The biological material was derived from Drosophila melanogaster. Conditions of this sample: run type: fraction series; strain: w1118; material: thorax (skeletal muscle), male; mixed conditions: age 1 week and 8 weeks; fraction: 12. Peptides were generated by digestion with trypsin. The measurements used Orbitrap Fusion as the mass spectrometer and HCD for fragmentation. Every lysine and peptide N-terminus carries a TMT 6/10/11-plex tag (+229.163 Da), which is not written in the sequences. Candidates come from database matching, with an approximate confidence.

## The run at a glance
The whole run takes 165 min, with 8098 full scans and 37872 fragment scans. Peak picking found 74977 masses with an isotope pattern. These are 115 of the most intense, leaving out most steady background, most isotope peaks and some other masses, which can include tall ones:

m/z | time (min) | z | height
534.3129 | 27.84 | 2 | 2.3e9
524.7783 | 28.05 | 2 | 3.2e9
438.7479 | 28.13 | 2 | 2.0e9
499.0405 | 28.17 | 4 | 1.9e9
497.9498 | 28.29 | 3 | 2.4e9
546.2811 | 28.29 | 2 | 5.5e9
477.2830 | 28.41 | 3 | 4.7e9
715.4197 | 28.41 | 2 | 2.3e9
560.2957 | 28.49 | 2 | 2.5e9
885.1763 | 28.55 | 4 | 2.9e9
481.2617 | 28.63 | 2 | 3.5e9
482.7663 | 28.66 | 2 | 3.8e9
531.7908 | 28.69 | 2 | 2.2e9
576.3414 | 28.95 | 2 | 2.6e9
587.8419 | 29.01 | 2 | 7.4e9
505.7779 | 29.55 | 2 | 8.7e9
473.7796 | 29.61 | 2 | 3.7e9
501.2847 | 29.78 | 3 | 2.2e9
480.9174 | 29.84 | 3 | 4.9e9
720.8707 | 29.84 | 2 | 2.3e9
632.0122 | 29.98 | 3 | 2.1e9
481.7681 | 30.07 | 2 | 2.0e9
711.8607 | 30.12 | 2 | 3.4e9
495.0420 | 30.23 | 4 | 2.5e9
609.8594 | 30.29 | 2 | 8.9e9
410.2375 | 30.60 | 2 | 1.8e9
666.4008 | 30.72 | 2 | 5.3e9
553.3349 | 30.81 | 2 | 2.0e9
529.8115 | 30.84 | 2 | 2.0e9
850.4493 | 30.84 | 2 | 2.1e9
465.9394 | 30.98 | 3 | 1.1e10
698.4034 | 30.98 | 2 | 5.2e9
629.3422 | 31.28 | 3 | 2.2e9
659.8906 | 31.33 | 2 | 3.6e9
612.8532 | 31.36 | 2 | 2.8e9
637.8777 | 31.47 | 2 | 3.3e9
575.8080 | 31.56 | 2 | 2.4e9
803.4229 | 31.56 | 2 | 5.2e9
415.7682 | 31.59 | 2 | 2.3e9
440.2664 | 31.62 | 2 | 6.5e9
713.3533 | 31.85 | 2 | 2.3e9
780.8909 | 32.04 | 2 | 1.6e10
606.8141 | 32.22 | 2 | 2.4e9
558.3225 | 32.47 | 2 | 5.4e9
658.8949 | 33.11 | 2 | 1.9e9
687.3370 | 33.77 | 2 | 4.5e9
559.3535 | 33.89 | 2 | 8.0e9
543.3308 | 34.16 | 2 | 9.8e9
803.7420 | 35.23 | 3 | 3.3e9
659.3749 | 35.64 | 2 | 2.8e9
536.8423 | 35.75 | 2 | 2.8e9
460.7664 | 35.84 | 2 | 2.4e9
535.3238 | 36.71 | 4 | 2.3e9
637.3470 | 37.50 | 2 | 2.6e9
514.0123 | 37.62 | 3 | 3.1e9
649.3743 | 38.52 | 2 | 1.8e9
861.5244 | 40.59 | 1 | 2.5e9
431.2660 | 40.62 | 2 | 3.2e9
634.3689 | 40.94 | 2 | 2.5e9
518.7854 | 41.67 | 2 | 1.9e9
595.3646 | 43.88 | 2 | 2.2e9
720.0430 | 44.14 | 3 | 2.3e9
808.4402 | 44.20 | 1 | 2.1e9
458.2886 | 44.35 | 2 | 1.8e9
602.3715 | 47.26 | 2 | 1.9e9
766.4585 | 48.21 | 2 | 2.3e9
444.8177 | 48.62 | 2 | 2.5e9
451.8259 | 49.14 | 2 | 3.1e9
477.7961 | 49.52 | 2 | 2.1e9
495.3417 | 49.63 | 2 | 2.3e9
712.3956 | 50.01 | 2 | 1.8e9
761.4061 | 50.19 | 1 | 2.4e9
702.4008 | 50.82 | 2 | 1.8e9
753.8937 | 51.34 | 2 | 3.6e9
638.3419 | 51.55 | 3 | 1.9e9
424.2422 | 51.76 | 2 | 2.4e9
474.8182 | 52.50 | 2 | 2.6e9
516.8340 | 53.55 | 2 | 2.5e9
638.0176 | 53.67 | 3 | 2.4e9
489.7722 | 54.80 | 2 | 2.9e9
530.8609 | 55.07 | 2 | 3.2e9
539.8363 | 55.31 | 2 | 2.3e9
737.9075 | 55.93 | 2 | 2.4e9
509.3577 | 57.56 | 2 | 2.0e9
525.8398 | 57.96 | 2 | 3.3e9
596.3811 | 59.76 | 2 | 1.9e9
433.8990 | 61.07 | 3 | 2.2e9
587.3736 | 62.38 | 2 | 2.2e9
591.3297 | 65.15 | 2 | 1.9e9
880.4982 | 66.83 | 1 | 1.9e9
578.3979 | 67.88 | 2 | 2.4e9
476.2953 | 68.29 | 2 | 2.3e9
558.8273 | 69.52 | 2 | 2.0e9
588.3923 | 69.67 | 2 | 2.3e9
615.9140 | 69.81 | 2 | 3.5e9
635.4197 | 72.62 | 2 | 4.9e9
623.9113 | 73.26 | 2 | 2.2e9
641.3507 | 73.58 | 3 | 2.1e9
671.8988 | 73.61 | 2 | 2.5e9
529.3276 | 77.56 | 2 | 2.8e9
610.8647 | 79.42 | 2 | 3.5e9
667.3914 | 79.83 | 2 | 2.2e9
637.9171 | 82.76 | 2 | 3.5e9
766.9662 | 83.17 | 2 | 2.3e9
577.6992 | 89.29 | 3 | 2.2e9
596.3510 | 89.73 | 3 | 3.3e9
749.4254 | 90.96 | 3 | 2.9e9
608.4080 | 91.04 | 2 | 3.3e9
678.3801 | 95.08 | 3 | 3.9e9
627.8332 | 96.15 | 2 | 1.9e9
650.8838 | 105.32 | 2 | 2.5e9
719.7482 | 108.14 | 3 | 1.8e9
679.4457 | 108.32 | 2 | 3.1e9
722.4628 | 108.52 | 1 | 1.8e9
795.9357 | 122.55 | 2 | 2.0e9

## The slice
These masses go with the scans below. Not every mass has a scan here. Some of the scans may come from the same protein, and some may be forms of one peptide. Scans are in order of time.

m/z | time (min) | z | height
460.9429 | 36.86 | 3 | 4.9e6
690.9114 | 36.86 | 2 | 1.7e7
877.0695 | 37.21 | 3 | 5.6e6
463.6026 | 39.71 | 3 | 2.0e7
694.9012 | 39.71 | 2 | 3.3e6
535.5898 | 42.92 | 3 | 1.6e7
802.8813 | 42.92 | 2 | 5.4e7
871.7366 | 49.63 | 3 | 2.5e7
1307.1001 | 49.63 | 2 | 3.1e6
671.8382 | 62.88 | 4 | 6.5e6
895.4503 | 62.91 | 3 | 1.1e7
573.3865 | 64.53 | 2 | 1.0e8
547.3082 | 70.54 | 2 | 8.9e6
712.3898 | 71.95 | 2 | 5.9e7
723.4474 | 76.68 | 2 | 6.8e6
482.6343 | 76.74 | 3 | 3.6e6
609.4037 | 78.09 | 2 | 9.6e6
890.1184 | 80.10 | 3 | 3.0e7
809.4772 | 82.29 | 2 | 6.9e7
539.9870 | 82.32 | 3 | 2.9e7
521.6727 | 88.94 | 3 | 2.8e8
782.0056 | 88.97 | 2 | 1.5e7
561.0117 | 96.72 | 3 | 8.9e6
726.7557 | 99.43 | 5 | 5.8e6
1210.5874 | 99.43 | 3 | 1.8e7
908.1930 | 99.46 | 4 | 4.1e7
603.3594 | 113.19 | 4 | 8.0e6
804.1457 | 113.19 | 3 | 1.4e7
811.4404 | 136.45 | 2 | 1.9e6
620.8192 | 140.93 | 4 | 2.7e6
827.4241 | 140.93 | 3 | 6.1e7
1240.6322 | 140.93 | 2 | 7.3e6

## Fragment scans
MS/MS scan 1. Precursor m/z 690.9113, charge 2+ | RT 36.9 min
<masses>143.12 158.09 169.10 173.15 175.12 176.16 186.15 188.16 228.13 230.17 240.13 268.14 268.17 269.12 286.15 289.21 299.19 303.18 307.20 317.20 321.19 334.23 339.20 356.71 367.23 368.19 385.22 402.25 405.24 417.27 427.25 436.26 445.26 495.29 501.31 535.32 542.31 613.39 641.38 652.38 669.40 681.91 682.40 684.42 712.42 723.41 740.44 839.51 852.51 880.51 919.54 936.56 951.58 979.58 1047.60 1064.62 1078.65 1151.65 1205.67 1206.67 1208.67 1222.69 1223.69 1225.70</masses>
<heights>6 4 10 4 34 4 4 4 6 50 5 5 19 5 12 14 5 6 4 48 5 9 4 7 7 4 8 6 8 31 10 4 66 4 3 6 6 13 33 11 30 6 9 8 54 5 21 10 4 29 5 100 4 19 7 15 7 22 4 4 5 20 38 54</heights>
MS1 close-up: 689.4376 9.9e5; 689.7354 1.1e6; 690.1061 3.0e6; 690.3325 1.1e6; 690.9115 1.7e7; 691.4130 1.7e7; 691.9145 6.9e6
Top candidate: SQPVAPAVVQR (0.99)
Source protein: Uncharacterized protein, isoform A (Dmel\CG7115, Q9XZ28)
Annotation: 175.12 y1, 303.18 y2, 402.25 y3, 501.31 y4, 669.40 y6, 740.44 y7, 839.51 y8, 936.56 y9, 1064.62 y10, 317.20 b1, 445.26 b2, 542.31 b3, 641.38 b4, 712.42 b5, 880.51 b7, 979.58 b8, 1078.65 b9, 158.09 y1-NH3, 286.15 y2-NH3, 385.22 y3-NH3, 652.38 y6-NH3, 723.41 y7-NH3, 919.54 y9-NH3, 1047.60 y10-NH3, 427.25 b2-H2O, 289.21 a1, 417.27 a2, 613.39 a4, 684.42 a5, 852.51 a7, 951.58 a8, 681.91 parent-H2O++, 682.40 parent-NH3++, 169.10 int AP, 228.13 int VQ, 240.13 int APA, 268.17 int PVA, 339.20 int VAPA, 367.23 int PAVV, 436.26 int PVAPA, 495.29 int PAVVQ, 535.32 int PVAPAV, 230.17 whole tag

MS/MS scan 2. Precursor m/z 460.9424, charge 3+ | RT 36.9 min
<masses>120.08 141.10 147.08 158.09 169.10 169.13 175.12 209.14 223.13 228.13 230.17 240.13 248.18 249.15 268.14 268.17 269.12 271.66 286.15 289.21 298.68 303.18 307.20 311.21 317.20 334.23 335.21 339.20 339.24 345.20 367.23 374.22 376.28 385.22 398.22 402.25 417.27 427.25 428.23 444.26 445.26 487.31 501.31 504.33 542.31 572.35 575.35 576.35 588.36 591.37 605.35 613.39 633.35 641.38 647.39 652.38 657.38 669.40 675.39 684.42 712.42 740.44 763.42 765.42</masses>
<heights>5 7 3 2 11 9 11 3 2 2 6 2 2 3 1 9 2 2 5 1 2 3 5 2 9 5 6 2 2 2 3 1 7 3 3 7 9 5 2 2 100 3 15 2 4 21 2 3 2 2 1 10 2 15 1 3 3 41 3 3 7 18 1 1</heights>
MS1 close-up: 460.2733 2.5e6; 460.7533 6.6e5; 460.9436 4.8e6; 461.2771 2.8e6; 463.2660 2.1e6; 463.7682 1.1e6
The same neutral mass as scan 1, in a different charge state and at about the same time. The peaks in common include scan 1's b4, b5, y1, y2, y3, y4, y6 and y7.
Top candidate: SQPVAPAVVQR (0.99)
Source protein: Uncharacterized protein, isoform A (Dmel\CG7115, Q9XZ28)
Annotation: 175.12 y1, 303.18 y2, 402.25 y3, 501.31 y4, 572.35 y5, 669.40 y6, 335.21 y6++, 740.44 y7, 317.20 b1, 445.26 b2, 542.31 b3, 641.38 b4, 712.42 b5, 158.09 y1-NH3, 286.15 y2-NH3, 385.22 y3-NH3, 652.38 y6-NH3, 427.25 b2-H2O, 428.23 b2-NH3, 289.21 a1, 417.27 a2, 613.39 a4, 684.42 a5, 141.10 int AP-CO, 169.10 int AP, 228.13 int VQ, 240.13 int APA, 268.17 int PVA, 339.20 int VAPA, 367.23 int PAVV, 230.17 whole tag

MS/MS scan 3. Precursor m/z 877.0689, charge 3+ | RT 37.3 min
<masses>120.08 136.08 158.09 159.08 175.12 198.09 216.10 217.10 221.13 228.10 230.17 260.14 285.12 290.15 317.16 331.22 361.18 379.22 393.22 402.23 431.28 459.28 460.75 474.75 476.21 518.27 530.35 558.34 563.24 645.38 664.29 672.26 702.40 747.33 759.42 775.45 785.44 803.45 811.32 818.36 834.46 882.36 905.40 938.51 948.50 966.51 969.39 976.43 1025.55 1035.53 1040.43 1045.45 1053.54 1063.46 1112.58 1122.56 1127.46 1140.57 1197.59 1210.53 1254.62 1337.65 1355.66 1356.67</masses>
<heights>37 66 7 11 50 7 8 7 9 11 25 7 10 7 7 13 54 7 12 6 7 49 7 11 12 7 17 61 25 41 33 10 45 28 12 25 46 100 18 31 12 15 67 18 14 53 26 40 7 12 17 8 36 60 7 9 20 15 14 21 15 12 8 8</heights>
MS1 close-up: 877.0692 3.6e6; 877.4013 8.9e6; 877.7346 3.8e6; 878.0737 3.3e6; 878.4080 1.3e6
Top candidate: TQVSGTYSSGGTFSASAM[Oxidation]TSDADR (0.99)
Source protein: Pericardine (prc, Q9U617)
Annotation: 175.12 y1, 290.15 y2, 361.18 y3, 476.21 y4, 563.24 y5, 664.29 y6, 811.32 y7, 882.36 y8, 969.39 y9, 1040.43 y10, 1127.46 y11, 331.22 b1, 459.28 b2, 558.34 b3, 645.38 b4, 702.40 b5, 803.45 b6, 966.51 b7, 1053.54 b8, 1140.57 b9, 1197.59 b10, 1254.62 b11, 1355.66 b12, 158.09 y1-NH3, 747.33 y7-CH4SO, 818.36 y8-CH4SO, 905.40 y9-CH4SO, 976.43 y10-CH4SO, 1063.46 y11-CH4SO, 1210.53 y12-CH4SO, 785.44 b6-H2O, 948.50 b7-H2O, 1035.53 b8-H2O, 1122.56 b9-H2O, 1337.65 b12-H2O, 431.28 a2, 530.35 a3, 775.45 a6, 938.51 a7, 1025.55 a8, 1112.58 a9, 159.08 int GT, 198.09 int GGT-H2O, 216.10 int GGT, 120.08 F immonium, 136.08 Y immonium, 230.17 whole tag, 1356.67 b12 13C

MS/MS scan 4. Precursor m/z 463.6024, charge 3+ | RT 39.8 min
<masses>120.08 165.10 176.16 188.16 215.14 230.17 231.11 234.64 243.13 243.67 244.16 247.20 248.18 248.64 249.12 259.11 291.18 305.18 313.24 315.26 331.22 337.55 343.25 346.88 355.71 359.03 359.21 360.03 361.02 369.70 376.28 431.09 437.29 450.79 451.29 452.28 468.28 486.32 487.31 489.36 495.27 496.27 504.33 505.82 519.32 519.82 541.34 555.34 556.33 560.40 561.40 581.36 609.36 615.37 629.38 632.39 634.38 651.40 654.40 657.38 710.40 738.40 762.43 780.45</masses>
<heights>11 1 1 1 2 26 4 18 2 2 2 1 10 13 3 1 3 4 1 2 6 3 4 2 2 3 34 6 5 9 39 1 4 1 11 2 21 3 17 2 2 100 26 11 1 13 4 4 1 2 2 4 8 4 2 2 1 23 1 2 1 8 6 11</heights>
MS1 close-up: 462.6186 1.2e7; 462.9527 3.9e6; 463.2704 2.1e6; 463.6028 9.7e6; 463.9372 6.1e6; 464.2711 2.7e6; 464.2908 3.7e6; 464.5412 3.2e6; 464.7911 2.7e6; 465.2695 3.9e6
Top candidate: EHIEFQK (0.99)
Source protein: Elongator complex protein 1 (Elp1, Q9VGK7)
Annotation: 376.28 y1, 504.33 y2, 651.40 y3, 780.45 y4, 359.21 b1, 496.27 b2, 248.64 b2++, 609.36 b3, 305.18 b3++, 738.40 b4, 369.70 b4++, 486.32 y2-H2O, 487.31 y2-NH3, 244.16 y2-NH3++, 634.38 y3-NH3, 762.43 y4-H2O, 331.22 a1, 468.28 a2, 581.36 a3, 710.40 a4, 215.14 int IE-CO, 243.13 int IE, 120.08 F immonium, 230.17 whole tag

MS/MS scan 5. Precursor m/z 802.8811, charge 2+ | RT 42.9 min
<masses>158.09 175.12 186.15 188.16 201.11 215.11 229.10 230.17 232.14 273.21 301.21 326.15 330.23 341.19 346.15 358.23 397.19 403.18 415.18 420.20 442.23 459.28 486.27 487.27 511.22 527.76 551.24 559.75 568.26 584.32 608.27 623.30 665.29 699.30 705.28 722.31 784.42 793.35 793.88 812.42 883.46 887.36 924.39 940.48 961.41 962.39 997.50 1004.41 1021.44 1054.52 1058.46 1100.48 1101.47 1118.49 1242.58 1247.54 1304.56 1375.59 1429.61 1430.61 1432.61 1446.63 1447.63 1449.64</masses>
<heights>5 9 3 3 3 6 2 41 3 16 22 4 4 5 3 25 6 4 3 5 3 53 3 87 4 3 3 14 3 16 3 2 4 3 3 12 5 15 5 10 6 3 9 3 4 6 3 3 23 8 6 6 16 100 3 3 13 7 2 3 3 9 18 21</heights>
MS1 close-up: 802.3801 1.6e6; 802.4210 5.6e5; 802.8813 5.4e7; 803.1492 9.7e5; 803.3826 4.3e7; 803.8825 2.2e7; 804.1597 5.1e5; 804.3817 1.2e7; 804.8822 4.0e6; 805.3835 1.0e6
Top candidate: AGEPPMAGGGMGMGR (0.99)
Source protein: T-complex protein 1 subunit eta (CCT7, Q9VHL2)
Annotation: 175.12 y1, 232.14 y2, 420.20 y4, 551.24 y5, 608.27 y6, 665.29 y7, 722.31 y8, 793.35 y9, 924.39 y10, 1021.44 y11, 511.22 y11++, 1118.49 y12, 559.75 y12++, 1247.54 y13, 1304.56 y14, 301.21 b1, 358.23 b2, 487.27 b3, 584.32 b4, 812.42 b6, 883.46 b7, 940.48 b8, 997.50 b9, 1054.52 b10, 1242.58 b12, 158.09 y1-NH3, 215.11 y2-NH3, 346.15 y3-NH3, 403.18 y4-NH3, 705.28 y8-NH3, 1004.41 y11-NH3, 1101.47 y12-NH3, 273.21 a1, 330.23 a2, 459.28 a3, 784.42 a6, 793.88 parent-H2O++, 201.11 int PM-CO, 229.10 int PM, 326.15 int PPM, 397.19 int PPMA, 230.17 whole tag

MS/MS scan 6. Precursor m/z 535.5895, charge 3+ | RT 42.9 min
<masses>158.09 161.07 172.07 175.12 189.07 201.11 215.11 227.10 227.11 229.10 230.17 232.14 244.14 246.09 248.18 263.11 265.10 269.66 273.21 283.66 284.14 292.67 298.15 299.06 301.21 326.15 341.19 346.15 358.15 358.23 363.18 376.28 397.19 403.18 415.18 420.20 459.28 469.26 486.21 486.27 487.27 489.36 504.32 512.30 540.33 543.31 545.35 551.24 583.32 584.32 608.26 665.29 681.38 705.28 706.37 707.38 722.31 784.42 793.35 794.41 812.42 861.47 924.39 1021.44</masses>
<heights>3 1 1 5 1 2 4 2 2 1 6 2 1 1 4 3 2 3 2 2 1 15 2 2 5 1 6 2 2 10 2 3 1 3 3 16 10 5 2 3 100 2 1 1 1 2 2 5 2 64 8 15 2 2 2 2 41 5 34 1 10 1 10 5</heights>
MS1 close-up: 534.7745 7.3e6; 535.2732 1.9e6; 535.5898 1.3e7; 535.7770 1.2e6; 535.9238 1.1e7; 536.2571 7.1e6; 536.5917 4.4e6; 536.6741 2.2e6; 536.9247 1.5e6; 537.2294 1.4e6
The same neutral mass as scan 5, at another charge and at about the same time. The peaks in common include scan 5's y4, y5, y6, y7, y8, y9, y10 and y11.
Top candidate: AGEPPMAGGGMGMGR (0.99)
Source protein: T-complex protein 1 subunit eta (CCT7, Q9VHL2)
Annotation: 175.12 y1, 232.14 y2, 363.18 y3, 420.20 y4, 551.24 y5, 608.26 y6, 665.29 y7, 722.31 y8, 793.35 y9, 924.39 y10, 1021.44 y11, 301.21 b1, 358.23 b2, 487.27 b3, 584.32 b4, 681.38 b5, 812.42 b6, 158.09 y1-NH3, 215.11 y2-NH3, 346.15 y3-NH3, 403.18 y4-NH3, 705.28 y8-NH3, 469.26 b3-H2O, 794.41 b6-H2O, 273.21 a1, 459.28 a3, 784.42 a6, 161.07 int GM-CO, 172.07 int GGG, 189.07 int GM, 201.11 int PM-CO, 227.10 int EP, 229.10 int PM, 246.09 int GGM, 326.15 int PPM, 397.19 int PPMA, 230.17 whole tag

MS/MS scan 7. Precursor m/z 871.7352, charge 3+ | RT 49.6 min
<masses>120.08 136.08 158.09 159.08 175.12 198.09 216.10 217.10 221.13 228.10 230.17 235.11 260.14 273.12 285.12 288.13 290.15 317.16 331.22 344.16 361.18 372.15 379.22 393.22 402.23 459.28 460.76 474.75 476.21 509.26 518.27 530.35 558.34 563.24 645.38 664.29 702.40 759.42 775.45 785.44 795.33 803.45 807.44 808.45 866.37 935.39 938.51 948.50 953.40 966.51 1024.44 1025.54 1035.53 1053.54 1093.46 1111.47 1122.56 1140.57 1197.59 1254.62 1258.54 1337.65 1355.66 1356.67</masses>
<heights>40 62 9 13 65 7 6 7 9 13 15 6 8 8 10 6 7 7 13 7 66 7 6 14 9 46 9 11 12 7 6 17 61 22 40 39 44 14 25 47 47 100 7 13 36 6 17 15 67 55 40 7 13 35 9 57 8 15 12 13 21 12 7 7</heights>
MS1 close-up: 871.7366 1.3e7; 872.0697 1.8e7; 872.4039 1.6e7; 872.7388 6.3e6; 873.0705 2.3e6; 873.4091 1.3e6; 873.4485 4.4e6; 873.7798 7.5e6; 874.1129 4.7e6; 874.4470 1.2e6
Compared with scan 3, the neutral mass is about 16.00 Da lighter. Recurring here: scan 3's b11, b12, y1, y2, y3, y4, y5 and y6. Moved by the same mass: scan 3's y7 to 795.33, y8 to 866.37, y9 to 953.40, y10 to 1024.44, y11 to 1111.47.
Top candidate: TQVSGTYSSGGTFSASAMTSDADR (0.99)
Source protein: Pericardine (prc, Q9U617)
Annotation: 175.12 y1, 290.15 y2, 361.18 y3, 476.21 y4, 563.24 y5, 664.29 y6, 795.33 y7, 866.37 y8, 953.40 y9, 1024.44 y10, 1111.47 y11, 1258.54 y12, 331.22 b1, 459.28 b2, 558.34 b3, 645.38 b4, 702.40 b5, 803.45 b6, 966.51 b7, 1053.54 b8, 1140.57 b9, 1197.59 b10, 1254.62 b11, 1355.66 b12, 158.09 y1-NH3, 273.12 y2-NH3, 344.16 y3-NH3, 935.39 y9-H2O, 1093.46 y11-H2O, 785.44 b6-H2O, 948.50 b7-H2O, 1035.53 b8-H2O, 1122.56 b9-H2O, 1337.65 b12-H2O, 530.35 a3, 775.45 a6, 938.51 a7, 1025.54 a8, 159.08 int GT, 198.09 int GGT-H2O, 216.10 int GGT, 217.10 int FS-H2O, 235.11 int FS, 120.08 F immonium, 136.08 Y immonium, 230.17 whole tag, 1356.67 b12 13C

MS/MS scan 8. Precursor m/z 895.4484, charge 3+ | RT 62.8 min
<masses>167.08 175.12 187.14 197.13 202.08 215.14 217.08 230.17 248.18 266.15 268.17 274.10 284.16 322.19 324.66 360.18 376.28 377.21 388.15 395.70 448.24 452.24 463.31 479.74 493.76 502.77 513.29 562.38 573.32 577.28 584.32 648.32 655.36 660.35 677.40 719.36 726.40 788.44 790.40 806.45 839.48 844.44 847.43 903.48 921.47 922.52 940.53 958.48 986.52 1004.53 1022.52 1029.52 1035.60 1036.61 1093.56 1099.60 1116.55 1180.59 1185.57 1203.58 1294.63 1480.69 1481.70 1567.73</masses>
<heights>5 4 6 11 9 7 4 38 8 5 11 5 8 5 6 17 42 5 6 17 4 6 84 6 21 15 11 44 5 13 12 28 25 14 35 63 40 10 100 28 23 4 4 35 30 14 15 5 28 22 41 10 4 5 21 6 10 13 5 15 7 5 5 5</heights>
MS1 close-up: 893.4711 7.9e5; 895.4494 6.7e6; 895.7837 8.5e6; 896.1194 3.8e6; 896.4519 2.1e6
Top candidate: M[Oxidation]AEAAALTLSGENSATDEDVSK (0.99)
Source protein: Peroxin-19 (CG5325-RA, H0RND5)
Annotation: 376.28 y1, 463.31 y2, 562.38 y3, 677.40 y4, 806.45 y5, 921.47 y6, 1022.52 y7, 1093.56 y8, 1180.59 y9, 1294.63 y10, 1480.69 y12, 1567.73 y13, 377.21 b1, 448.24 b2, 577.28 b3, 648.32 b4, 719.36 b5, 790.40 b6, 903.48 b7, 1004.53 b8, 788.44 y5-H2O, 513.29 b3-CH4SO, 584.32 b4-CH4SO, 655.36 b5-CH4SO, 726.40 b6-CH4SO, 839.48 b7-CH4SO, 940.53 b8-CH4SO, 986.52 b8-H2O, 1099.60 b9-H2O, 187.14 int LT-CO, 197.13 int LT-H2O, 202.08 int NS, 215.14 int LT, 217.08 int TD, 274.10 int SGE, 388.15 int SGEN, 230.17 whole tag, 1481.70 y12 13C

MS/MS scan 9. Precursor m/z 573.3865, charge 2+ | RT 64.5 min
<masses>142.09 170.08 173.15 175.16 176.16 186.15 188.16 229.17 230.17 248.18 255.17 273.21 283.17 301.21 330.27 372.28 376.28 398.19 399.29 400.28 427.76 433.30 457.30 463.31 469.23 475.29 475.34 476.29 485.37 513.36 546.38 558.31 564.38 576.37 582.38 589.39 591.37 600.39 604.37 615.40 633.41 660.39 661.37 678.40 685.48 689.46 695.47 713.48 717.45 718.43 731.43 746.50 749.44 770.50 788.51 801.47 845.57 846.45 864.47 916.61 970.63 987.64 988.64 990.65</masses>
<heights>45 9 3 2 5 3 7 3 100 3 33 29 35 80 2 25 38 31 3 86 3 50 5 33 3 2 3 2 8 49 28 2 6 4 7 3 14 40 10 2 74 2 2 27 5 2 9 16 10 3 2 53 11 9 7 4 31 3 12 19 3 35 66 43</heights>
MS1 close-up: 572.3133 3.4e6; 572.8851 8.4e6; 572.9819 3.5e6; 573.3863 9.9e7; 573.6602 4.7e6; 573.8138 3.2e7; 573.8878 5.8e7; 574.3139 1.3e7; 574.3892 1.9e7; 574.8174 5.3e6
Top candidate: AVISLGK (0.99)
Source protein: Enoyl-CoA hydratase domain-containing protein 3, mitochondrial (Dmel\CG6984, Q7K1C3)
Annotation: 376.28 y1, 433.30 y2, 546.38 y3, 633.41 y4, 746.50 y5, 845.57 y6, 301.21 b1, 400.28 b2, 513.36 b3, 600.39 b4, 713.48 b5, 770.50 b6, 615.40 y4-H2O, 582.38 b4-H2O, 695.47 b5-H2O, 273.21 a1, 372.28 a2, 485.37 a3, 685.48 a5, 564.38 parent-H2O++, 230.17 whole tag

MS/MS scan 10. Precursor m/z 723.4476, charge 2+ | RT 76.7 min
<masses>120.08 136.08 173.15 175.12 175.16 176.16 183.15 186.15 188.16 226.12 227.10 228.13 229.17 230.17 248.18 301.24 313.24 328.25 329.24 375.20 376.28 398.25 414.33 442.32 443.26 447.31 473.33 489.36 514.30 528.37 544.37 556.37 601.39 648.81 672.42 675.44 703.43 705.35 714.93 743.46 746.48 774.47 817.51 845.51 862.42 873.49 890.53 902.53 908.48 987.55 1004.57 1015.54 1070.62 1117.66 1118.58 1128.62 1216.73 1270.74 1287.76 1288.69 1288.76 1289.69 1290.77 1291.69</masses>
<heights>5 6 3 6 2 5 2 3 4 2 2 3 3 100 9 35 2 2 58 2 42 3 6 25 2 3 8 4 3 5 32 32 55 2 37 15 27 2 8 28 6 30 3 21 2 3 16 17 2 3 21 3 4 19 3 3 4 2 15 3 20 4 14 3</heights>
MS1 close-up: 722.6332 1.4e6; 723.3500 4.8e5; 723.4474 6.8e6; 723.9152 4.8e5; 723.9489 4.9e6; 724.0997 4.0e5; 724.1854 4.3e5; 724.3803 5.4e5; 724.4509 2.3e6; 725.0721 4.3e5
Top candidate: VINFAAGPAK (0.99)
Source protein: Phosphoserine aminotransferase (Psat, Q9VAN0)
Annotation: 376.28 y1, 447.31 y2, 544.37 y3, 601.39 y4, 672.42 y5, 743.46 y6, 890.53 y7, 1004.57 y8, 1117.66 y9, 329.24 b1, 442.32 b2, 556.37 b3, 703.43 b4, 774.47 b5, 845.51 b6, 902.53 b7, 1070.62 b9, 987.55 y8-NH3, 301.24 a1, 414.33 a2, 528.37 a3, 675.44 a4, 746.48 a5, 817.51 a6, 714.93 parent-NH3++, 226.12 int AGP, 228.13 int IN, 375.20 int INF, 120.08 F immonium, 230.17 whole tag

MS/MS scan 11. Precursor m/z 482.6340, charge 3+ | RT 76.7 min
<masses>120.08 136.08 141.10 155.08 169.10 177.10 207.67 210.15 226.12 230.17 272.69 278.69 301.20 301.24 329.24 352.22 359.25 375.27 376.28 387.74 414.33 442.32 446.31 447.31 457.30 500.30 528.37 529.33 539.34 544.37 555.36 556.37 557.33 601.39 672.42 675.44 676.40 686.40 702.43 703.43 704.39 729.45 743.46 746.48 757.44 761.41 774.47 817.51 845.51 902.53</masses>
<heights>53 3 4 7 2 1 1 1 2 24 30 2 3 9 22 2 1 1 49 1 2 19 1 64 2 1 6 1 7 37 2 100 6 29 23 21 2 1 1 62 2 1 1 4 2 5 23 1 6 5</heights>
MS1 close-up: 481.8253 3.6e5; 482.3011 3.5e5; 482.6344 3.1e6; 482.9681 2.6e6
Same neutral mass as scan 10, at another charge and at about the same time. Recurring here: scan 10's b6, b7, y1, y2, y3, y4, y5 and y6.
Top candidate: VINFAAGPAK (0.99)
Source protein: Phosphoserine aminotransferase (Psat, Q9VAN0)
Annotation: 376.28 y1, 447.31 y2, 544.37 y3, 272.69 y3++, 601.39 y4, 301.20 y4++, 672.42 y5, 743.46 y6, 329.24 b1, 442.32 b2, 556.37 b3, 703.43 b4, 774.47 b5, 845.51 b6, 902.53 b7, 359.25 y1-NH3, 539.34 b3-NH3, 686.40 b4-NH3, 757.44 b5-NH3, 301.24 a1, 414.33 a2, 528.37 a3, 675.44 a4, 746.48 a5, 817.51 a6, 141.10 int PA-CO, 155.08 int GP, 169.10 int PA, 226.12 int AGP, 120.08 F immonium, 230.17 whole tag

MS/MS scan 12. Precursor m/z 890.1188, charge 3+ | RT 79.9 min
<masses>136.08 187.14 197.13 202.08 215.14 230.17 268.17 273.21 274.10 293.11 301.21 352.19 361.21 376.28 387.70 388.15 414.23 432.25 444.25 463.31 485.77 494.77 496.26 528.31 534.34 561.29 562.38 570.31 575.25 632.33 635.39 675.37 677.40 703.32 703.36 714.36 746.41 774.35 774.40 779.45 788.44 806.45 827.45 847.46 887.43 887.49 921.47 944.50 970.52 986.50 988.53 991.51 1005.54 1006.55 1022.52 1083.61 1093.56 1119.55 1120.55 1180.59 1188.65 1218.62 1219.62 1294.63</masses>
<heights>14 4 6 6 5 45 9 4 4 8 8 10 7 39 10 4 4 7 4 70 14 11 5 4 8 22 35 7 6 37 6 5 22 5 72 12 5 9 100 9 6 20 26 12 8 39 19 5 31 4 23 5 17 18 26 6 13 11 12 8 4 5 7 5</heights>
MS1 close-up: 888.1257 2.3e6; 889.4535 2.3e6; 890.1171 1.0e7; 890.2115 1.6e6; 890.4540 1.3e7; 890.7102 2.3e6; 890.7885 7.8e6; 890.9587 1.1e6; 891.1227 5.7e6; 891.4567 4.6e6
Compared with scan 8, this peptide measures about 15.99 Da lighter. The peaks in common include scan 8's y3, y4, y5, y6, y7, y8, y9 and y10. Shifted by that mass: scan 8's b1 to 361.21, b2 to 432.25, b3 to 561.29, b4 to 632.33, b5 to 703.36.
Top candidate: MAEAAALTLSGENSATDEDVSK (0.99)
Source protein: Peroxin-19 (CG5325-RA, H0RND5)
Annotation: 376.28 y1, 463.31 y2, 562.38 y3, 677.40 y4, 806.45 y5, 921.47 y6, 1022.52 y7, 1093.56 y8, 1180.59 y9, 1294.63 y10, 361.21 b1, 432.25 b2, 561.29 b3, 632.33 b4, 703.36 b5, 774.40 b6, 887.49 b7, 988.53 b8, 1188.65 b10, 788.44 y5-H2O, 970.52 b8-H2O, 1083.61 b9-H2O, 675.37 a5, 746.41 a6, 187.14 int LT-CO, 197.13 int LT-H2O, 202.08 int NS, 215.14 int LT, 274.10 int SGE, 388.15 int SGEN, 230.17 whole tag

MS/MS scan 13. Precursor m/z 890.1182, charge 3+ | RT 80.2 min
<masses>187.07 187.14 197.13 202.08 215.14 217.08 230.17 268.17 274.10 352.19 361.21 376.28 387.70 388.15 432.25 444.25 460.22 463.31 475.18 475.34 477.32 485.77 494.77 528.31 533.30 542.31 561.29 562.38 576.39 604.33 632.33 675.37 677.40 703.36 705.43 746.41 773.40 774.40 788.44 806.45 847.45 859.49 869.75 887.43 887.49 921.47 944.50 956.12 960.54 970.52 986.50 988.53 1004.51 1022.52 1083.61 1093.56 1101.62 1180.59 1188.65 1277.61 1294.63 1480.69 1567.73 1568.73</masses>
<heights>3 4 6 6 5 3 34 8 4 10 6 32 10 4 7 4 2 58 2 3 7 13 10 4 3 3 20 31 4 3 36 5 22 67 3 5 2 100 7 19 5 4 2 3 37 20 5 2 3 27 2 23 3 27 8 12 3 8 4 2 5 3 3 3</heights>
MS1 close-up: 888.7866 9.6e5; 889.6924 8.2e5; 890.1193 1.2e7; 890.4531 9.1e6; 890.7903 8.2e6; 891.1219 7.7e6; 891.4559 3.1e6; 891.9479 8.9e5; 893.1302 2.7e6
Same precursor as scan 12 and at about the same time. Recurring here: that scan's y3, y4, y5, y6, y7, y8, y9 and y10.
Top candidate: MAEAAALTLSGENSATDEDVSK (0.99)
Source protein: Peroxin-19 (CG5325-RA, H0RND5)
Annotation: 376.28 y1, 463.31 y2, 562.38 y3, 677.40 y4, 806.45 y5, 921.47 y6, 1022.52 y7, 1093.56 y8, 1180.59 y9, 1294.63 y10, 1480.69 y12, 1567.73 y13, 361.21 b1, 432.25 b2, 561.29 b3, 632.33 b4, 703.36 b5, 774.40 b6, 887.49 b7, 988.53 b8, 1101.62 b9, 1188.65 b10, 788.44 y5-H2O, 1004.51 y7-H2O, 1277.61 y10-NH3, 970.52 b8-H2O, 1083.61 b9-H2O, 533.30 a3, 604.33 a4, 675.37 a5, 746.41 a6, 859.49 a7, 960.54 a8, 187.07 int GE, 187.14 int LT-CO, 197.13 int LT-H2O, 202.08 int NS, 215.14 int LT, 217.08 int TD, 274.10 int SGE, 388.15 int SGEN, 230.17 whole tag, 1568.73 y13 13C

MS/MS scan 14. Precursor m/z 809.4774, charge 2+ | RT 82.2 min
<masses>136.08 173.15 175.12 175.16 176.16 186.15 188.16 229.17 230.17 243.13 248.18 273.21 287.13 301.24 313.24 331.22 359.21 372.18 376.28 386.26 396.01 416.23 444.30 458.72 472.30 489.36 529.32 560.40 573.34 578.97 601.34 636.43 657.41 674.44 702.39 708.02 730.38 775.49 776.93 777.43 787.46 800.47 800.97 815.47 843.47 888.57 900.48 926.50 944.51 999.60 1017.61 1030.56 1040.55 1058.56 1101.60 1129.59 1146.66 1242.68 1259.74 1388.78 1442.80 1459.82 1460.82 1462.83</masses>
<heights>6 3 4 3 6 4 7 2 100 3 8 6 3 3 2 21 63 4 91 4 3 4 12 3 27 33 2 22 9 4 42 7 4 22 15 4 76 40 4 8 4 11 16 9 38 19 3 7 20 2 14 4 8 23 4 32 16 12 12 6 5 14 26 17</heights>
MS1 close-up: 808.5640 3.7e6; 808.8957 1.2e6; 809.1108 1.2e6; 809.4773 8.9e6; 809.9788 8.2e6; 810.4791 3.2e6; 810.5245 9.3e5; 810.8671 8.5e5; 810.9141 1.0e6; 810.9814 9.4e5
Top candidate: EIEEITNAIK (0.99)
Source protein: Enoyl-CoA hydratase domain-containing protein 3, mitochondrial (Dmel\CG6984, Q7K1C3)
Annotation: 376.28 y1, 489.36 y2, 560.40 y3, 674.44 y4, 775.49 y5, 888.57 y6, 1017.61 y7, 1146.66 y8, 1259.74 y9, 359.21 b1, 472.30 b2, 601.34 b3, 730.38 b4, 843.47 b5, 944.51 b6, 1058.56 b7, 1129.59 b8, 1242.68 b9, 657.41 y4-NH3, 999.60 y7-H2O, 926.50 b6-H2O, 1040.55 b7-H2O, 331.22 a1, 444.30 a2, 573.34 a3, 702.39 a4, 815.47 a5, 1030.56 a7, 1101.60 a8, 800.47 parent-H2O++, 800.97 parent-NH3++, 243.13 int IE, 287.13 int TNA, 372.18 int IEE, 230.17 whole tag

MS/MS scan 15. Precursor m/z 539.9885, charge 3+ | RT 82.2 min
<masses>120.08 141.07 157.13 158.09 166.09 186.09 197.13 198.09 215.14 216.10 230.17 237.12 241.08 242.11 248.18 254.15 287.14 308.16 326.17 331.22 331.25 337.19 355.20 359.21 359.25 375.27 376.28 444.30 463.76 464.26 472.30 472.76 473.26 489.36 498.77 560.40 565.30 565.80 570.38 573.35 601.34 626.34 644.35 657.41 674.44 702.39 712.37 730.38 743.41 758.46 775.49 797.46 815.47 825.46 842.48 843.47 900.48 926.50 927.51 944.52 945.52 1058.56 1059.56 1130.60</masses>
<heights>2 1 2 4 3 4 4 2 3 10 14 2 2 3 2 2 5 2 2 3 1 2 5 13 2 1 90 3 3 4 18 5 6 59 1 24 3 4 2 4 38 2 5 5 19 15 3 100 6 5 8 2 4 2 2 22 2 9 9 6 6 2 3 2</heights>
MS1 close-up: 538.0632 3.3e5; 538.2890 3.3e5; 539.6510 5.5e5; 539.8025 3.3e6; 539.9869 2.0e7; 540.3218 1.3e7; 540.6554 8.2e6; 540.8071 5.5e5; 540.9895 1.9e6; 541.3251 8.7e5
Same neutral mass as scan 14, at another charge and at about the same time. The peaks in common include scan 14's b5, b6, b7, y1, y2, y3, y4 and y5.
Top candidate: EIEEITNAIK (0.99)
Source protein: Enoyl-CoA hydratase domain-containing protein 3, mitochondrial (Dmel\CG6984, Q7K1C3)
Annotation: 376.28 y1, 489.36 y2, 560.40 y3, 674.44 y4, 775.49 y5, 359.21 b1, 472.30 b2, 601.34 b3, 730.38 b4, 843.47 b5, 944.52 b6, 1058.56 b7, 359.25 y1-NH3, 657.41 y4-NH3, 758.46 y5-NH3, 712.37 b4-H2O, 825.46 b5-H2O, 926.50 b6-H2O, 331.22 a1, 444.30 a2, 573.35 a3, 702.39 a4, 815.47 a5, 158.09 int NA-CO, 186.09 int NA, 197.13 int IT-H2O, 198.09 int TN-H2O, 215.14 int IT, 216.10 int TN, 287.14 int TNA, 230.17 whole tag, 927.51 b6-H2O 13C, 945.52 b6 13C, 1059.56 b7 13C

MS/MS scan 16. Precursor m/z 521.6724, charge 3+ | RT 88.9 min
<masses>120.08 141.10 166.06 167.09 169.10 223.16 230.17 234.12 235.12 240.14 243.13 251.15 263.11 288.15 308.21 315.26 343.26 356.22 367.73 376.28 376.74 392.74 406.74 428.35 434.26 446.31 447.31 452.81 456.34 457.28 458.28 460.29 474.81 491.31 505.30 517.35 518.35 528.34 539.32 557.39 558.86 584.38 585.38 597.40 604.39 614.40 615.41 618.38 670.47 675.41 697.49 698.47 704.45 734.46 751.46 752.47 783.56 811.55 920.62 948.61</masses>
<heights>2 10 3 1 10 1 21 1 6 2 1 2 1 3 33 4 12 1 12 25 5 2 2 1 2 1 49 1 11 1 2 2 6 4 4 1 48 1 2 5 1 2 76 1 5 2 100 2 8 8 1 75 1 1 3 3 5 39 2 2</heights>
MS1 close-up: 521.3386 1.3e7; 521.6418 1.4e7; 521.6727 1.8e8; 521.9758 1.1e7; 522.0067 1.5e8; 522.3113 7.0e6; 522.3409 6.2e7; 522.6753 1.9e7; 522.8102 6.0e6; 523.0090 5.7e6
Top candidate: LLEIIHPAAK (0.99)
Source protein: T-complex protein 1 subunit eta (CCT7, Q9VHL2)
Annotation: 376.28 y1, 447.31 y2, 518.35 y3, 615.41 y4, 308.21 y4++, 752.47 y5, 376.74 y5++, 343.26 b1, 456.34 b2, 585.38 b3, 698.47 b4, 811.55 b5, 948.61 b6, 474.81 b6++, 558.86 b8++, 597.40 y4-H2O, 315.26 a1, 428.35 a2, 557.39 a3, 670.47 a4, 783.56 a5, 920.62 a6, 141.10 int PA-CO, 169.10 int PA, 223.16 int IH-CO, 235.12 int HP, 240.14 int PAA, 243.13 int LE, 251.15 int IH, 356.22 int LEI, 230.17 whole tag

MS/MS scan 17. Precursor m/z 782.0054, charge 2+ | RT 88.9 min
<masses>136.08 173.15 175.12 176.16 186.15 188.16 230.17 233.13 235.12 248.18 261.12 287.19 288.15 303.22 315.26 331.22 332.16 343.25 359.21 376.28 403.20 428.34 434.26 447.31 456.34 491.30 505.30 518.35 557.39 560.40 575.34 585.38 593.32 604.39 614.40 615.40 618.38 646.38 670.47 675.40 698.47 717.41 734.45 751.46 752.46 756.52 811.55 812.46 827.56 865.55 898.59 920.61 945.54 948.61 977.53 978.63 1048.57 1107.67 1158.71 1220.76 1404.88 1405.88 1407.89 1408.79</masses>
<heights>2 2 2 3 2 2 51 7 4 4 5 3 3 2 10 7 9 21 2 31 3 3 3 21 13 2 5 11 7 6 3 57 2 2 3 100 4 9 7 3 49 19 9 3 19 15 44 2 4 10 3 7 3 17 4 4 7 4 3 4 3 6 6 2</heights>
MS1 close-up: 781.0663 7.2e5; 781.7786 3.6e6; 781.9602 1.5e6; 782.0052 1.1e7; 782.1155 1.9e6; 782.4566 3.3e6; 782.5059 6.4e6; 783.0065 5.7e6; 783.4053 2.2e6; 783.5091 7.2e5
The same neutral mass as scan 16, in a different charge state and at about the same time. Recurring here: that scan's b4, b5, b6, y1, y2, y3, y4 and y5.
Top candidate: LLEIIHPAAK (0.99)
Source protein: T-complex protein 1 subunit eta (CCT7, Q9VHL2)
Annotation: 376.28 y1, 447.31 y2, 518.35 y3, 615.40 y4, 752.46 y5, 865.55 y6, 978.63 y7, 1107.67 y8, 1220.76 y9, 343.25 b1, 456.34 b2, 585.38 b3, 698.47 b4, 811.55 b5, 948.61 b6, 315.26 a1, 428.34 a2, 557.39 a3, 670.47 a4, 920.61 a6, 235.12 int HP, 230.17 whole tag

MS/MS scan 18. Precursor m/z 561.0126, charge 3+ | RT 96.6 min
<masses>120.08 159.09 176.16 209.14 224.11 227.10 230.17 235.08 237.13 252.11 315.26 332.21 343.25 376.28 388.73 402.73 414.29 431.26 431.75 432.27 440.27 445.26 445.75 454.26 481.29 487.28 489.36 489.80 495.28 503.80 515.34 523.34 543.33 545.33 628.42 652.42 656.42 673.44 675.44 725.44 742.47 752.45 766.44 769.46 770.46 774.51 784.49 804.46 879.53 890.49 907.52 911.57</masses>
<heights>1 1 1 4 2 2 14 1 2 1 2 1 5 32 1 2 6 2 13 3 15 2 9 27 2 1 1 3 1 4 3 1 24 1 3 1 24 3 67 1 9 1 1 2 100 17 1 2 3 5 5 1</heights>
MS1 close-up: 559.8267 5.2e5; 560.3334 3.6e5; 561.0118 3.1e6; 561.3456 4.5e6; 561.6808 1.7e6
Top candidate: LAELNHVLWK (0.99)
Source protein: Integrator complex assembly factor Brat1 (Brat1, Q9VDE8)
Annotation: 376.28 y1, 675.44 y3, 774.51 y4, 911.57 y5, 343.25 b1, 414.29 b2, 543.33 b3, 656.42 b4, 770.46 b5, 907.52 b6, 454.26 b6++, 503.80 b7++, 545.33 y2-NH3, 752.45 b5-H2O, 890.49 b6-NH3, 445.26 b6-H2O++, 445.75 b6-NH3++, 495.28 b7-NH3++, 315.26 a1, 515.34 a3, 628.42 a4, 742.47 a5, 879.53 a6, 209.14 int HV-CO, 224.11 int NH-CO, 237.13 int HV, 252.11 int NH, 159.09 W immonium, 230.17 whole tag

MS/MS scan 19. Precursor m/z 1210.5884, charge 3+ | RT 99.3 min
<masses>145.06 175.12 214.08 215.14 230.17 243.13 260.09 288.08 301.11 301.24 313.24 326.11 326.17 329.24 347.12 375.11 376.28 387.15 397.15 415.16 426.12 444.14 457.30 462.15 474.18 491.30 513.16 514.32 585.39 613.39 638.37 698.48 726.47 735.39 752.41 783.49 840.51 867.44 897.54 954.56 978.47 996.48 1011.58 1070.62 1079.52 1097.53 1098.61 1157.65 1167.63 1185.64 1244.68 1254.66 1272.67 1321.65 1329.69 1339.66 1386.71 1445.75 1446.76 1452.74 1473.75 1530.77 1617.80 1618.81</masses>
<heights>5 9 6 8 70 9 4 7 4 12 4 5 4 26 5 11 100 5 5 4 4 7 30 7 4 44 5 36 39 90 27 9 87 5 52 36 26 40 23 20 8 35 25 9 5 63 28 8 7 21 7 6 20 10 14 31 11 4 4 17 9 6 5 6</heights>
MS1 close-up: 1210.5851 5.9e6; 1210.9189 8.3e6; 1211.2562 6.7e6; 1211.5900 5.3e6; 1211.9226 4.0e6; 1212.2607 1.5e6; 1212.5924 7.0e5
Top candidate: VQGVLGGGGGSSSGGSGSSSGDDVIELTEDNFDK (0.99)
Source protein: Protein disulfide-isomerase A6 homolog (CaBP1, Q9V438)
Annotation: 376.28 y1, 491.30 y2, 638.37 y3, 752.41 y4, 867.44 y5, 996.48 y6, 1097.53 y7, 1339.66 y9, 1452.74 y10, 329.24 b1, 457.30 b2, 514.32 b3, 613.39 b4, 726.47 b5, 783.49 b6, 840.51 b7, 897.54 b8, 954.56 b9, 1011.58 b10, 1098.61 b11, 1185.64 b12, 1272.67 b13, 1329.69 b14, 1386.71 b15, 1473.75 b16, 1530.77 b17, 1617.80 b18, 735.39 y4-NH3, 978.47 y6-H2O, 1079.52 y7-H2O, 1321.65 y9-H2O, 1167.63 b12-H2O, 1254.66 b13-H2O, 301.24 a1, 585.39 a4, 698.48 a5, 1070.62 a11, 1157.65 a12, 1244.68 a13, 1445.75 a16, 145.06 int GS, 215.14 int LT, 243.13 int IE, 260.09 int SGD, 288.08 int GDD, 347.12 int SSGD, 375.11 int SGDD, 387.15 int GDDV, 230.17 whole tag, 1446.76 a16 13C, 1618.81 b18 13C

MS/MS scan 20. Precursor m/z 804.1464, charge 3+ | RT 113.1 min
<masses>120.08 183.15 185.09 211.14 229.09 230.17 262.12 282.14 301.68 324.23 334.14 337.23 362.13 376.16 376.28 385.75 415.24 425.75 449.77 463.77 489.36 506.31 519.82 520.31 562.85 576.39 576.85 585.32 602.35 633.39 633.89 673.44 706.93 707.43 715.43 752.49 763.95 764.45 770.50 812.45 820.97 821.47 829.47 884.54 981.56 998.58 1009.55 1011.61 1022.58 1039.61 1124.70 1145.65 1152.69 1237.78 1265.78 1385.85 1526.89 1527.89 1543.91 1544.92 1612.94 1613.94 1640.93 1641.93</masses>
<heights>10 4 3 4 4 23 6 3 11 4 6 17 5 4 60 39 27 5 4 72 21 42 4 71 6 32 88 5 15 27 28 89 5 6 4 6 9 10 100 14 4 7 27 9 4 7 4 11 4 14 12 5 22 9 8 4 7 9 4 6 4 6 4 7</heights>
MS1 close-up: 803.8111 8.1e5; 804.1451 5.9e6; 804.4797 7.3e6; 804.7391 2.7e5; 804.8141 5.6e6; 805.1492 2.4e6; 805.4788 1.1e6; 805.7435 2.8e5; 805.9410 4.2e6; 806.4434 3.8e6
Top candidate: RTDLNPILIFNNPPSIK (0.99)
Source protein: Guanylate kinase (oya, Q9VTB3)
Annotation: 376.28 y1, 489.36 y2, 576.39 y3, 673.44 y4, 337.23 y4++, 770.50 y5, 385.75 y5++, 884.54 y6, 998.58 y7, 1145.65 y8, 602.35 b3, 301.68 b3++, 715.43 b4, 829.47 b5, 415.24 b5++, 463.77 b6++, 1039.61 b7, 520.31 b7++, 1152.69 b8, 576.85 b8++, 1265.78 b9, 633.39 b9++, 706.93 b10++, 1526.89 b11, 763.95 b11++, 1640.93 b12, 820.97 b12++, 752.49 y5-H2O, 981.56 y7-NH3, 585.32 b3-NH3, 812.45 b5-NH3, 1022.58 b7-NH3, 1011.61 a7, 1124.70 a8, 1237.78 a9, 1612.94 a12, 183.15 int PI-CO, 185.09 int PS, 211.14 int PI, 229.09 int NN, 262.12 int FN, 282.14 int PPS, 324.23 int PIL, 376.16 int FNN, 120.08 F immonium, 230.17 whole tag, 633.89 b9++ 13C, 707.43 b10++ 13C, 764.45 b11++ 13C, 821.47 b12++ 13C, 1527.89 b11 13C, 1613.94 a12 13C, 1641.93 b12 13C

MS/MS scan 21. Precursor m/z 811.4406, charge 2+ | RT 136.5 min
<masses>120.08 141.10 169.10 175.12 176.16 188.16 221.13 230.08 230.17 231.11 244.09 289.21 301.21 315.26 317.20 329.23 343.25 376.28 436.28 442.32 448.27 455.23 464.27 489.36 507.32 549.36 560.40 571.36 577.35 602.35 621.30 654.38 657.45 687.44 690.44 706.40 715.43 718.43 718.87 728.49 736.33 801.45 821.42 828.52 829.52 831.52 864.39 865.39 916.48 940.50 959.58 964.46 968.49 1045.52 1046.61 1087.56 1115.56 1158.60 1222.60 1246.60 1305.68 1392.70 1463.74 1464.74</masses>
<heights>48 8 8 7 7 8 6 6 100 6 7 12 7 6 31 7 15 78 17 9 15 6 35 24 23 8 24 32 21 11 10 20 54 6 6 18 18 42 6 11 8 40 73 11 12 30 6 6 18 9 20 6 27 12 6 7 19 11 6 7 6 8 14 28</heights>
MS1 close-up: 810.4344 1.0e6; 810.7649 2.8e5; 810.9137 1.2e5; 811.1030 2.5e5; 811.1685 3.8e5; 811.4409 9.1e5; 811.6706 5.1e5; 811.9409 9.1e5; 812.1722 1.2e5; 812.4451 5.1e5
Top candidate: SFLEDFFMK (0.99)
Source protein: Protein BCL9 homolog (lgs, Q961D9)
Annotation: 376.28 y1, 507.32 y2, 654.38 y3, 801.45 y4, 916.48 y5, 1045.52 y6, 1158.60 y7, 1305.68 y8, 317.20 b1, 464.27 b2, 577.35 b3, 706.40 b4, 821.42 b5, 968.49 b6, 1115.56 b7, 1246.60 b8, 289.21 a1, 436.28 a2, 549.36 a3, 940.50 a6, 1087.56 a7, 120.08 F immonium, 230.17 whole tag

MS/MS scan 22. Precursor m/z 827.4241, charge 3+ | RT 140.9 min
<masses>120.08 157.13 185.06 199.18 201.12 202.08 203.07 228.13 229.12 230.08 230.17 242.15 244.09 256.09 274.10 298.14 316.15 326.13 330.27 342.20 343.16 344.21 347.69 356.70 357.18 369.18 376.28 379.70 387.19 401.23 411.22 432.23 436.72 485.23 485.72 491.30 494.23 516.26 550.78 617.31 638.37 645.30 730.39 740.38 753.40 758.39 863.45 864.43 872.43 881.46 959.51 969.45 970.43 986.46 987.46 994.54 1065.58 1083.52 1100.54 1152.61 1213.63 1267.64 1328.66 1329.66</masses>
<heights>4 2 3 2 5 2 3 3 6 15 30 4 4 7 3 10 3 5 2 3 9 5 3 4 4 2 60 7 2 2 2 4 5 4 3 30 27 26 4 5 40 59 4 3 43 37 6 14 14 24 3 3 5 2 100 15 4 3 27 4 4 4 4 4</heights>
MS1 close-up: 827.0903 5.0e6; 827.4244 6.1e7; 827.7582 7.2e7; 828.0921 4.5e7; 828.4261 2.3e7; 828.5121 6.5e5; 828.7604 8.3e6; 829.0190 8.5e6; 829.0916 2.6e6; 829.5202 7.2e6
Top candidate: NGDELNDLLDSALQDFDK (0.99)
Source protein: Peroxin-19 (CG5325-RA, H0RND5)
Annotation: 376.28 y1, 491.30 y2, 638.37 y3, 753.40 y4, 881.46 y5, 994.54 y6, 1065.58 y7, 1152.61 y8, 1267.64 y9, 344.21 b1, 401.23 b2, 516.26 b3, 645.30 b4, 758.39 b5, 872.43 b6, 987.46 b7, 1100.54 b8, 1213.63 b9, 1328.66 b10, 863.45 y5-H2O, 864.43 y5-NH3, 432.23 y5-H2O++, 740.38 b5-H2O, 969.45 b7-H2O, 970.43 b7-NH3, 1083.52 b8-NH3, 617.31 a4, 730.39 a5, 185.06 int DS-H2O, 201.12 int DL-CO, 202.08 int ND-CO, 203.07 int DS, 228.13 int LN, 229.12 int DL, 230.08 int ND, 242.15 int LQ, 244.09 int QD, 256.09 int DSA-H2O, 274.10 int DSA, 298.14 int LDS-H2O, 316.15 int LDS, 342.20 int DLL, 343.16 int LND, 357.18 int ELN, 387.19 int LDSA, 120.08 F immonium, 230.17 whole tag, 1329.66 b10 13C

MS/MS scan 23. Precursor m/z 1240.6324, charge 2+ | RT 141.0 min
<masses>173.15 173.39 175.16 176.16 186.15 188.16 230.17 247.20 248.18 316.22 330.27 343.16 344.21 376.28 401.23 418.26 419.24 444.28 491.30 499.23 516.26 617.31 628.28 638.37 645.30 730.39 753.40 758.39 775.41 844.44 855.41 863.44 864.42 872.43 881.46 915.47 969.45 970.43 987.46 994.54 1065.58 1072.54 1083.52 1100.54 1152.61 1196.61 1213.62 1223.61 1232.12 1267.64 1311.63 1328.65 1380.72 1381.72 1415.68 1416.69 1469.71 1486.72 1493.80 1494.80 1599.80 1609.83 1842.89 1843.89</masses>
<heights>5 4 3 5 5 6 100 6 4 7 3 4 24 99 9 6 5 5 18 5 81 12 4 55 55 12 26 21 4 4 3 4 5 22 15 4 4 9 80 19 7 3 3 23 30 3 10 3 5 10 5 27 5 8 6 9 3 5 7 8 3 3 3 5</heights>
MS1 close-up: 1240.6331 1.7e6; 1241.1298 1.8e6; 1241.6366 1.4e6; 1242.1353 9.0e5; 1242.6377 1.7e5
Same neutral mass as scan 22, in a different charge state and at about the same time. Shared peaks include that scan's y2, y3, y4, y5, y6, y7, y8 and y9.
Top candidate: NGDELNDLLDSALQDFDK (0.99)
Source protein: Peroxin-19 (CG5325-RA, H0RND5)
Annotation: 376.28 y1, 491.30 y2, 638.37 y3, 753.40 y4, 881.46 y5, 994.54 y6, 1065.58 y7, 1152.61 y8, 1267.64 y9, 1380.72 y10, 1493.80 y11, 344.21 b1, 401.23 b2, 516.26 b3, 645.30 b4, 758.39 b5, 872.43 b6, 987.46 b7, 1100.54 b8, 1213.62 b9, 1328.65 b10, 1415.68 b11, 1486.72 b12, 1599.80 b13, 1842.89 b15, 863.44 y5-H2O, 864.42 y5-NH3, 499.23 b3-NH3, 628.28 b4-NH3, 855.41 b6-NH3, 969.45 b7-H2O, 970.43 b7-NH3, 1083.52 b8-NH3, 1196.61 b9-NH3, 1311.63 b10-NH3, 316.22 a1, 617.31 a4, 730.39 a5, 844.44 a6, 1072.54 a8, 1232.12 parent-NH3++, 343.16 int LND, 230.17 whole tag, 1381.72 y10 13C, 1416.69 b11 13C, 1494.80 y11 13C, 1843.89 b15 13C

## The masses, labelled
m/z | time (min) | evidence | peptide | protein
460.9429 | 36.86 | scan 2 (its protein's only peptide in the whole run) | SQPVAPAVVQR | Uncharacterized protein, isoform A (Q9XZ28) (rests on one peptide)
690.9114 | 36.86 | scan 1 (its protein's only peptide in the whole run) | SQPVAPAVVQR | Uncharacterized protein, isoform A (Q9XZ28) (rests on one peptide)
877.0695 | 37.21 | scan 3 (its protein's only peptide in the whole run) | TQVSGTYSSGGTFSASAM[Oxidation]TSDADR | prc (rests on one peptide)
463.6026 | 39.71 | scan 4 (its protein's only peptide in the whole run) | EHIEFQK | Elp1 (rests on one peptide)
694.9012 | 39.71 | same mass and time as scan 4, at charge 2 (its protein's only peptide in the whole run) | EHIEFQK | Elp1 (rests on one peptide)
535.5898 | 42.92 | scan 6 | AGEPPMAGGGMGMGR | CCT7
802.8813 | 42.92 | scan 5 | AGEPPMAGGGMGMGR | CCT7
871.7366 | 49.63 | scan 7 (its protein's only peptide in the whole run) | TQVSGTYSSGGTFSASAMTSDADR | prc (rests on one peptide)
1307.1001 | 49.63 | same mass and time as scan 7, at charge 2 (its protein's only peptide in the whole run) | TQVSGTYSSGGTFSASAMTSDADR | prc (rests on one peptide)
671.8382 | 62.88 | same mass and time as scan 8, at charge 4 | M[Oxidation]AEAAALTLSGENSATDEDVSK | Peroxin-19 (H0RND5)
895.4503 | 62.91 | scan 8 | M[Oxidation]AEAAALTLSGENSATDEDVSK | Peroxin-19 (H0RND5)
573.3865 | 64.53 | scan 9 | AVISLGK | Enoyl-CoA hydratase domain-containing protein 3, mitochondrial (Q7K1C3)
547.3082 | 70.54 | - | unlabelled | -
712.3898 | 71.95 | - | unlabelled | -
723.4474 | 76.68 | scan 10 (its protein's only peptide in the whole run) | VINFAAGPAK | Psat (rests on one peptide)
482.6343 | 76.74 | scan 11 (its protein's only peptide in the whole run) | VINFAAGPAK | Psat (rests on one peptide)
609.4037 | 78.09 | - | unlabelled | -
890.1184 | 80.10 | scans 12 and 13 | MAEAAALTLSGENSATDEDVSK | Peroxin-19 (H0RND5)
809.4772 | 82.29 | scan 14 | EIEEITNAIK | Enoyl-CoA hydratase domain-containing protein 3, mitochondrial (Q7K1C3)
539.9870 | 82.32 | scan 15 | EIEEITNAIK | Enoyl-CoA hydratase domain-containing protein 3, mitochondrial (Q7K1C3)
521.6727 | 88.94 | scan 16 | LLEIIHPAAK | CCT7
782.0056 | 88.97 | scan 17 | LLEIIHPAAK | CCT7
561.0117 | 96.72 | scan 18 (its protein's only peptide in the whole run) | LAELNHVLWK | Brat1 (rests on one peptide)
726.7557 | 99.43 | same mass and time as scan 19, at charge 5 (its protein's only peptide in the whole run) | VQGVLGGGGGSSSGGSGSSSGDDVIELTEDNFDK | CaBP1 (rests on one peptide)
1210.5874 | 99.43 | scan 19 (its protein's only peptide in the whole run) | VQGVLGGGGGSSSGGSGSSSGDDVIELTEDNFDK | CaBP1 (rests on one peptide)
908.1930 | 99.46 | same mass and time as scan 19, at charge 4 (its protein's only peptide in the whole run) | VQGVLGGGGGSSSGGSGSSSGDDVIELTEDNFDK | CaBP1 (rests on one peptide)
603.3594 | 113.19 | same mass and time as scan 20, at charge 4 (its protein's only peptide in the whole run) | RTDLNPILIFNNPPSIK | oya (rests on one peptide)
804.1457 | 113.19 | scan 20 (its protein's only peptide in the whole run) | RTDLNPILIFNNPPSIK | oya (rests on one peptide)
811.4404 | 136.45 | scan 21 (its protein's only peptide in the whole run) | SFLEDFFMK | lgs (rests on one peptide)
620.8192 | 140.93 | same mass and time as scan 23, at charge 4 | NGDELNDLLDSALQDFDK | Peroxin-19 (H0RND5)
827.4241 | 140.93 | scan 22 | NGDELNDLLDSALQDFDK | Peroxin-19 (H0RND5)
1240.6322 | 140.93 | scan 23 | NGDELNDLLDSALQDFDK | Peroxin-19 (H0RND5)

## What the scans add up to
- Scans 5, 6, 16 and 17: 2 peptides of T-complex protein 1 subunit eta (CCT7, Q9VHL2). These scans cover residues 67-76 and 524-538 of its 544 residues.
- Scans 8, 12, 13, 22 and 23: 2 peptides of Peroxin-19 (CG5325-RA, H0RND5). These scans cover residues 23-40 and 113-134 of its 308 residues.
- Scans 9, 14 and 15: 2 peptides of Enoyl-CoA hydratase domain-containing protein 3, mitochondrial (Dmel\CG6984, Q7K1C3). These scans cover residues 216-225 and 230-236 of its 285 residues.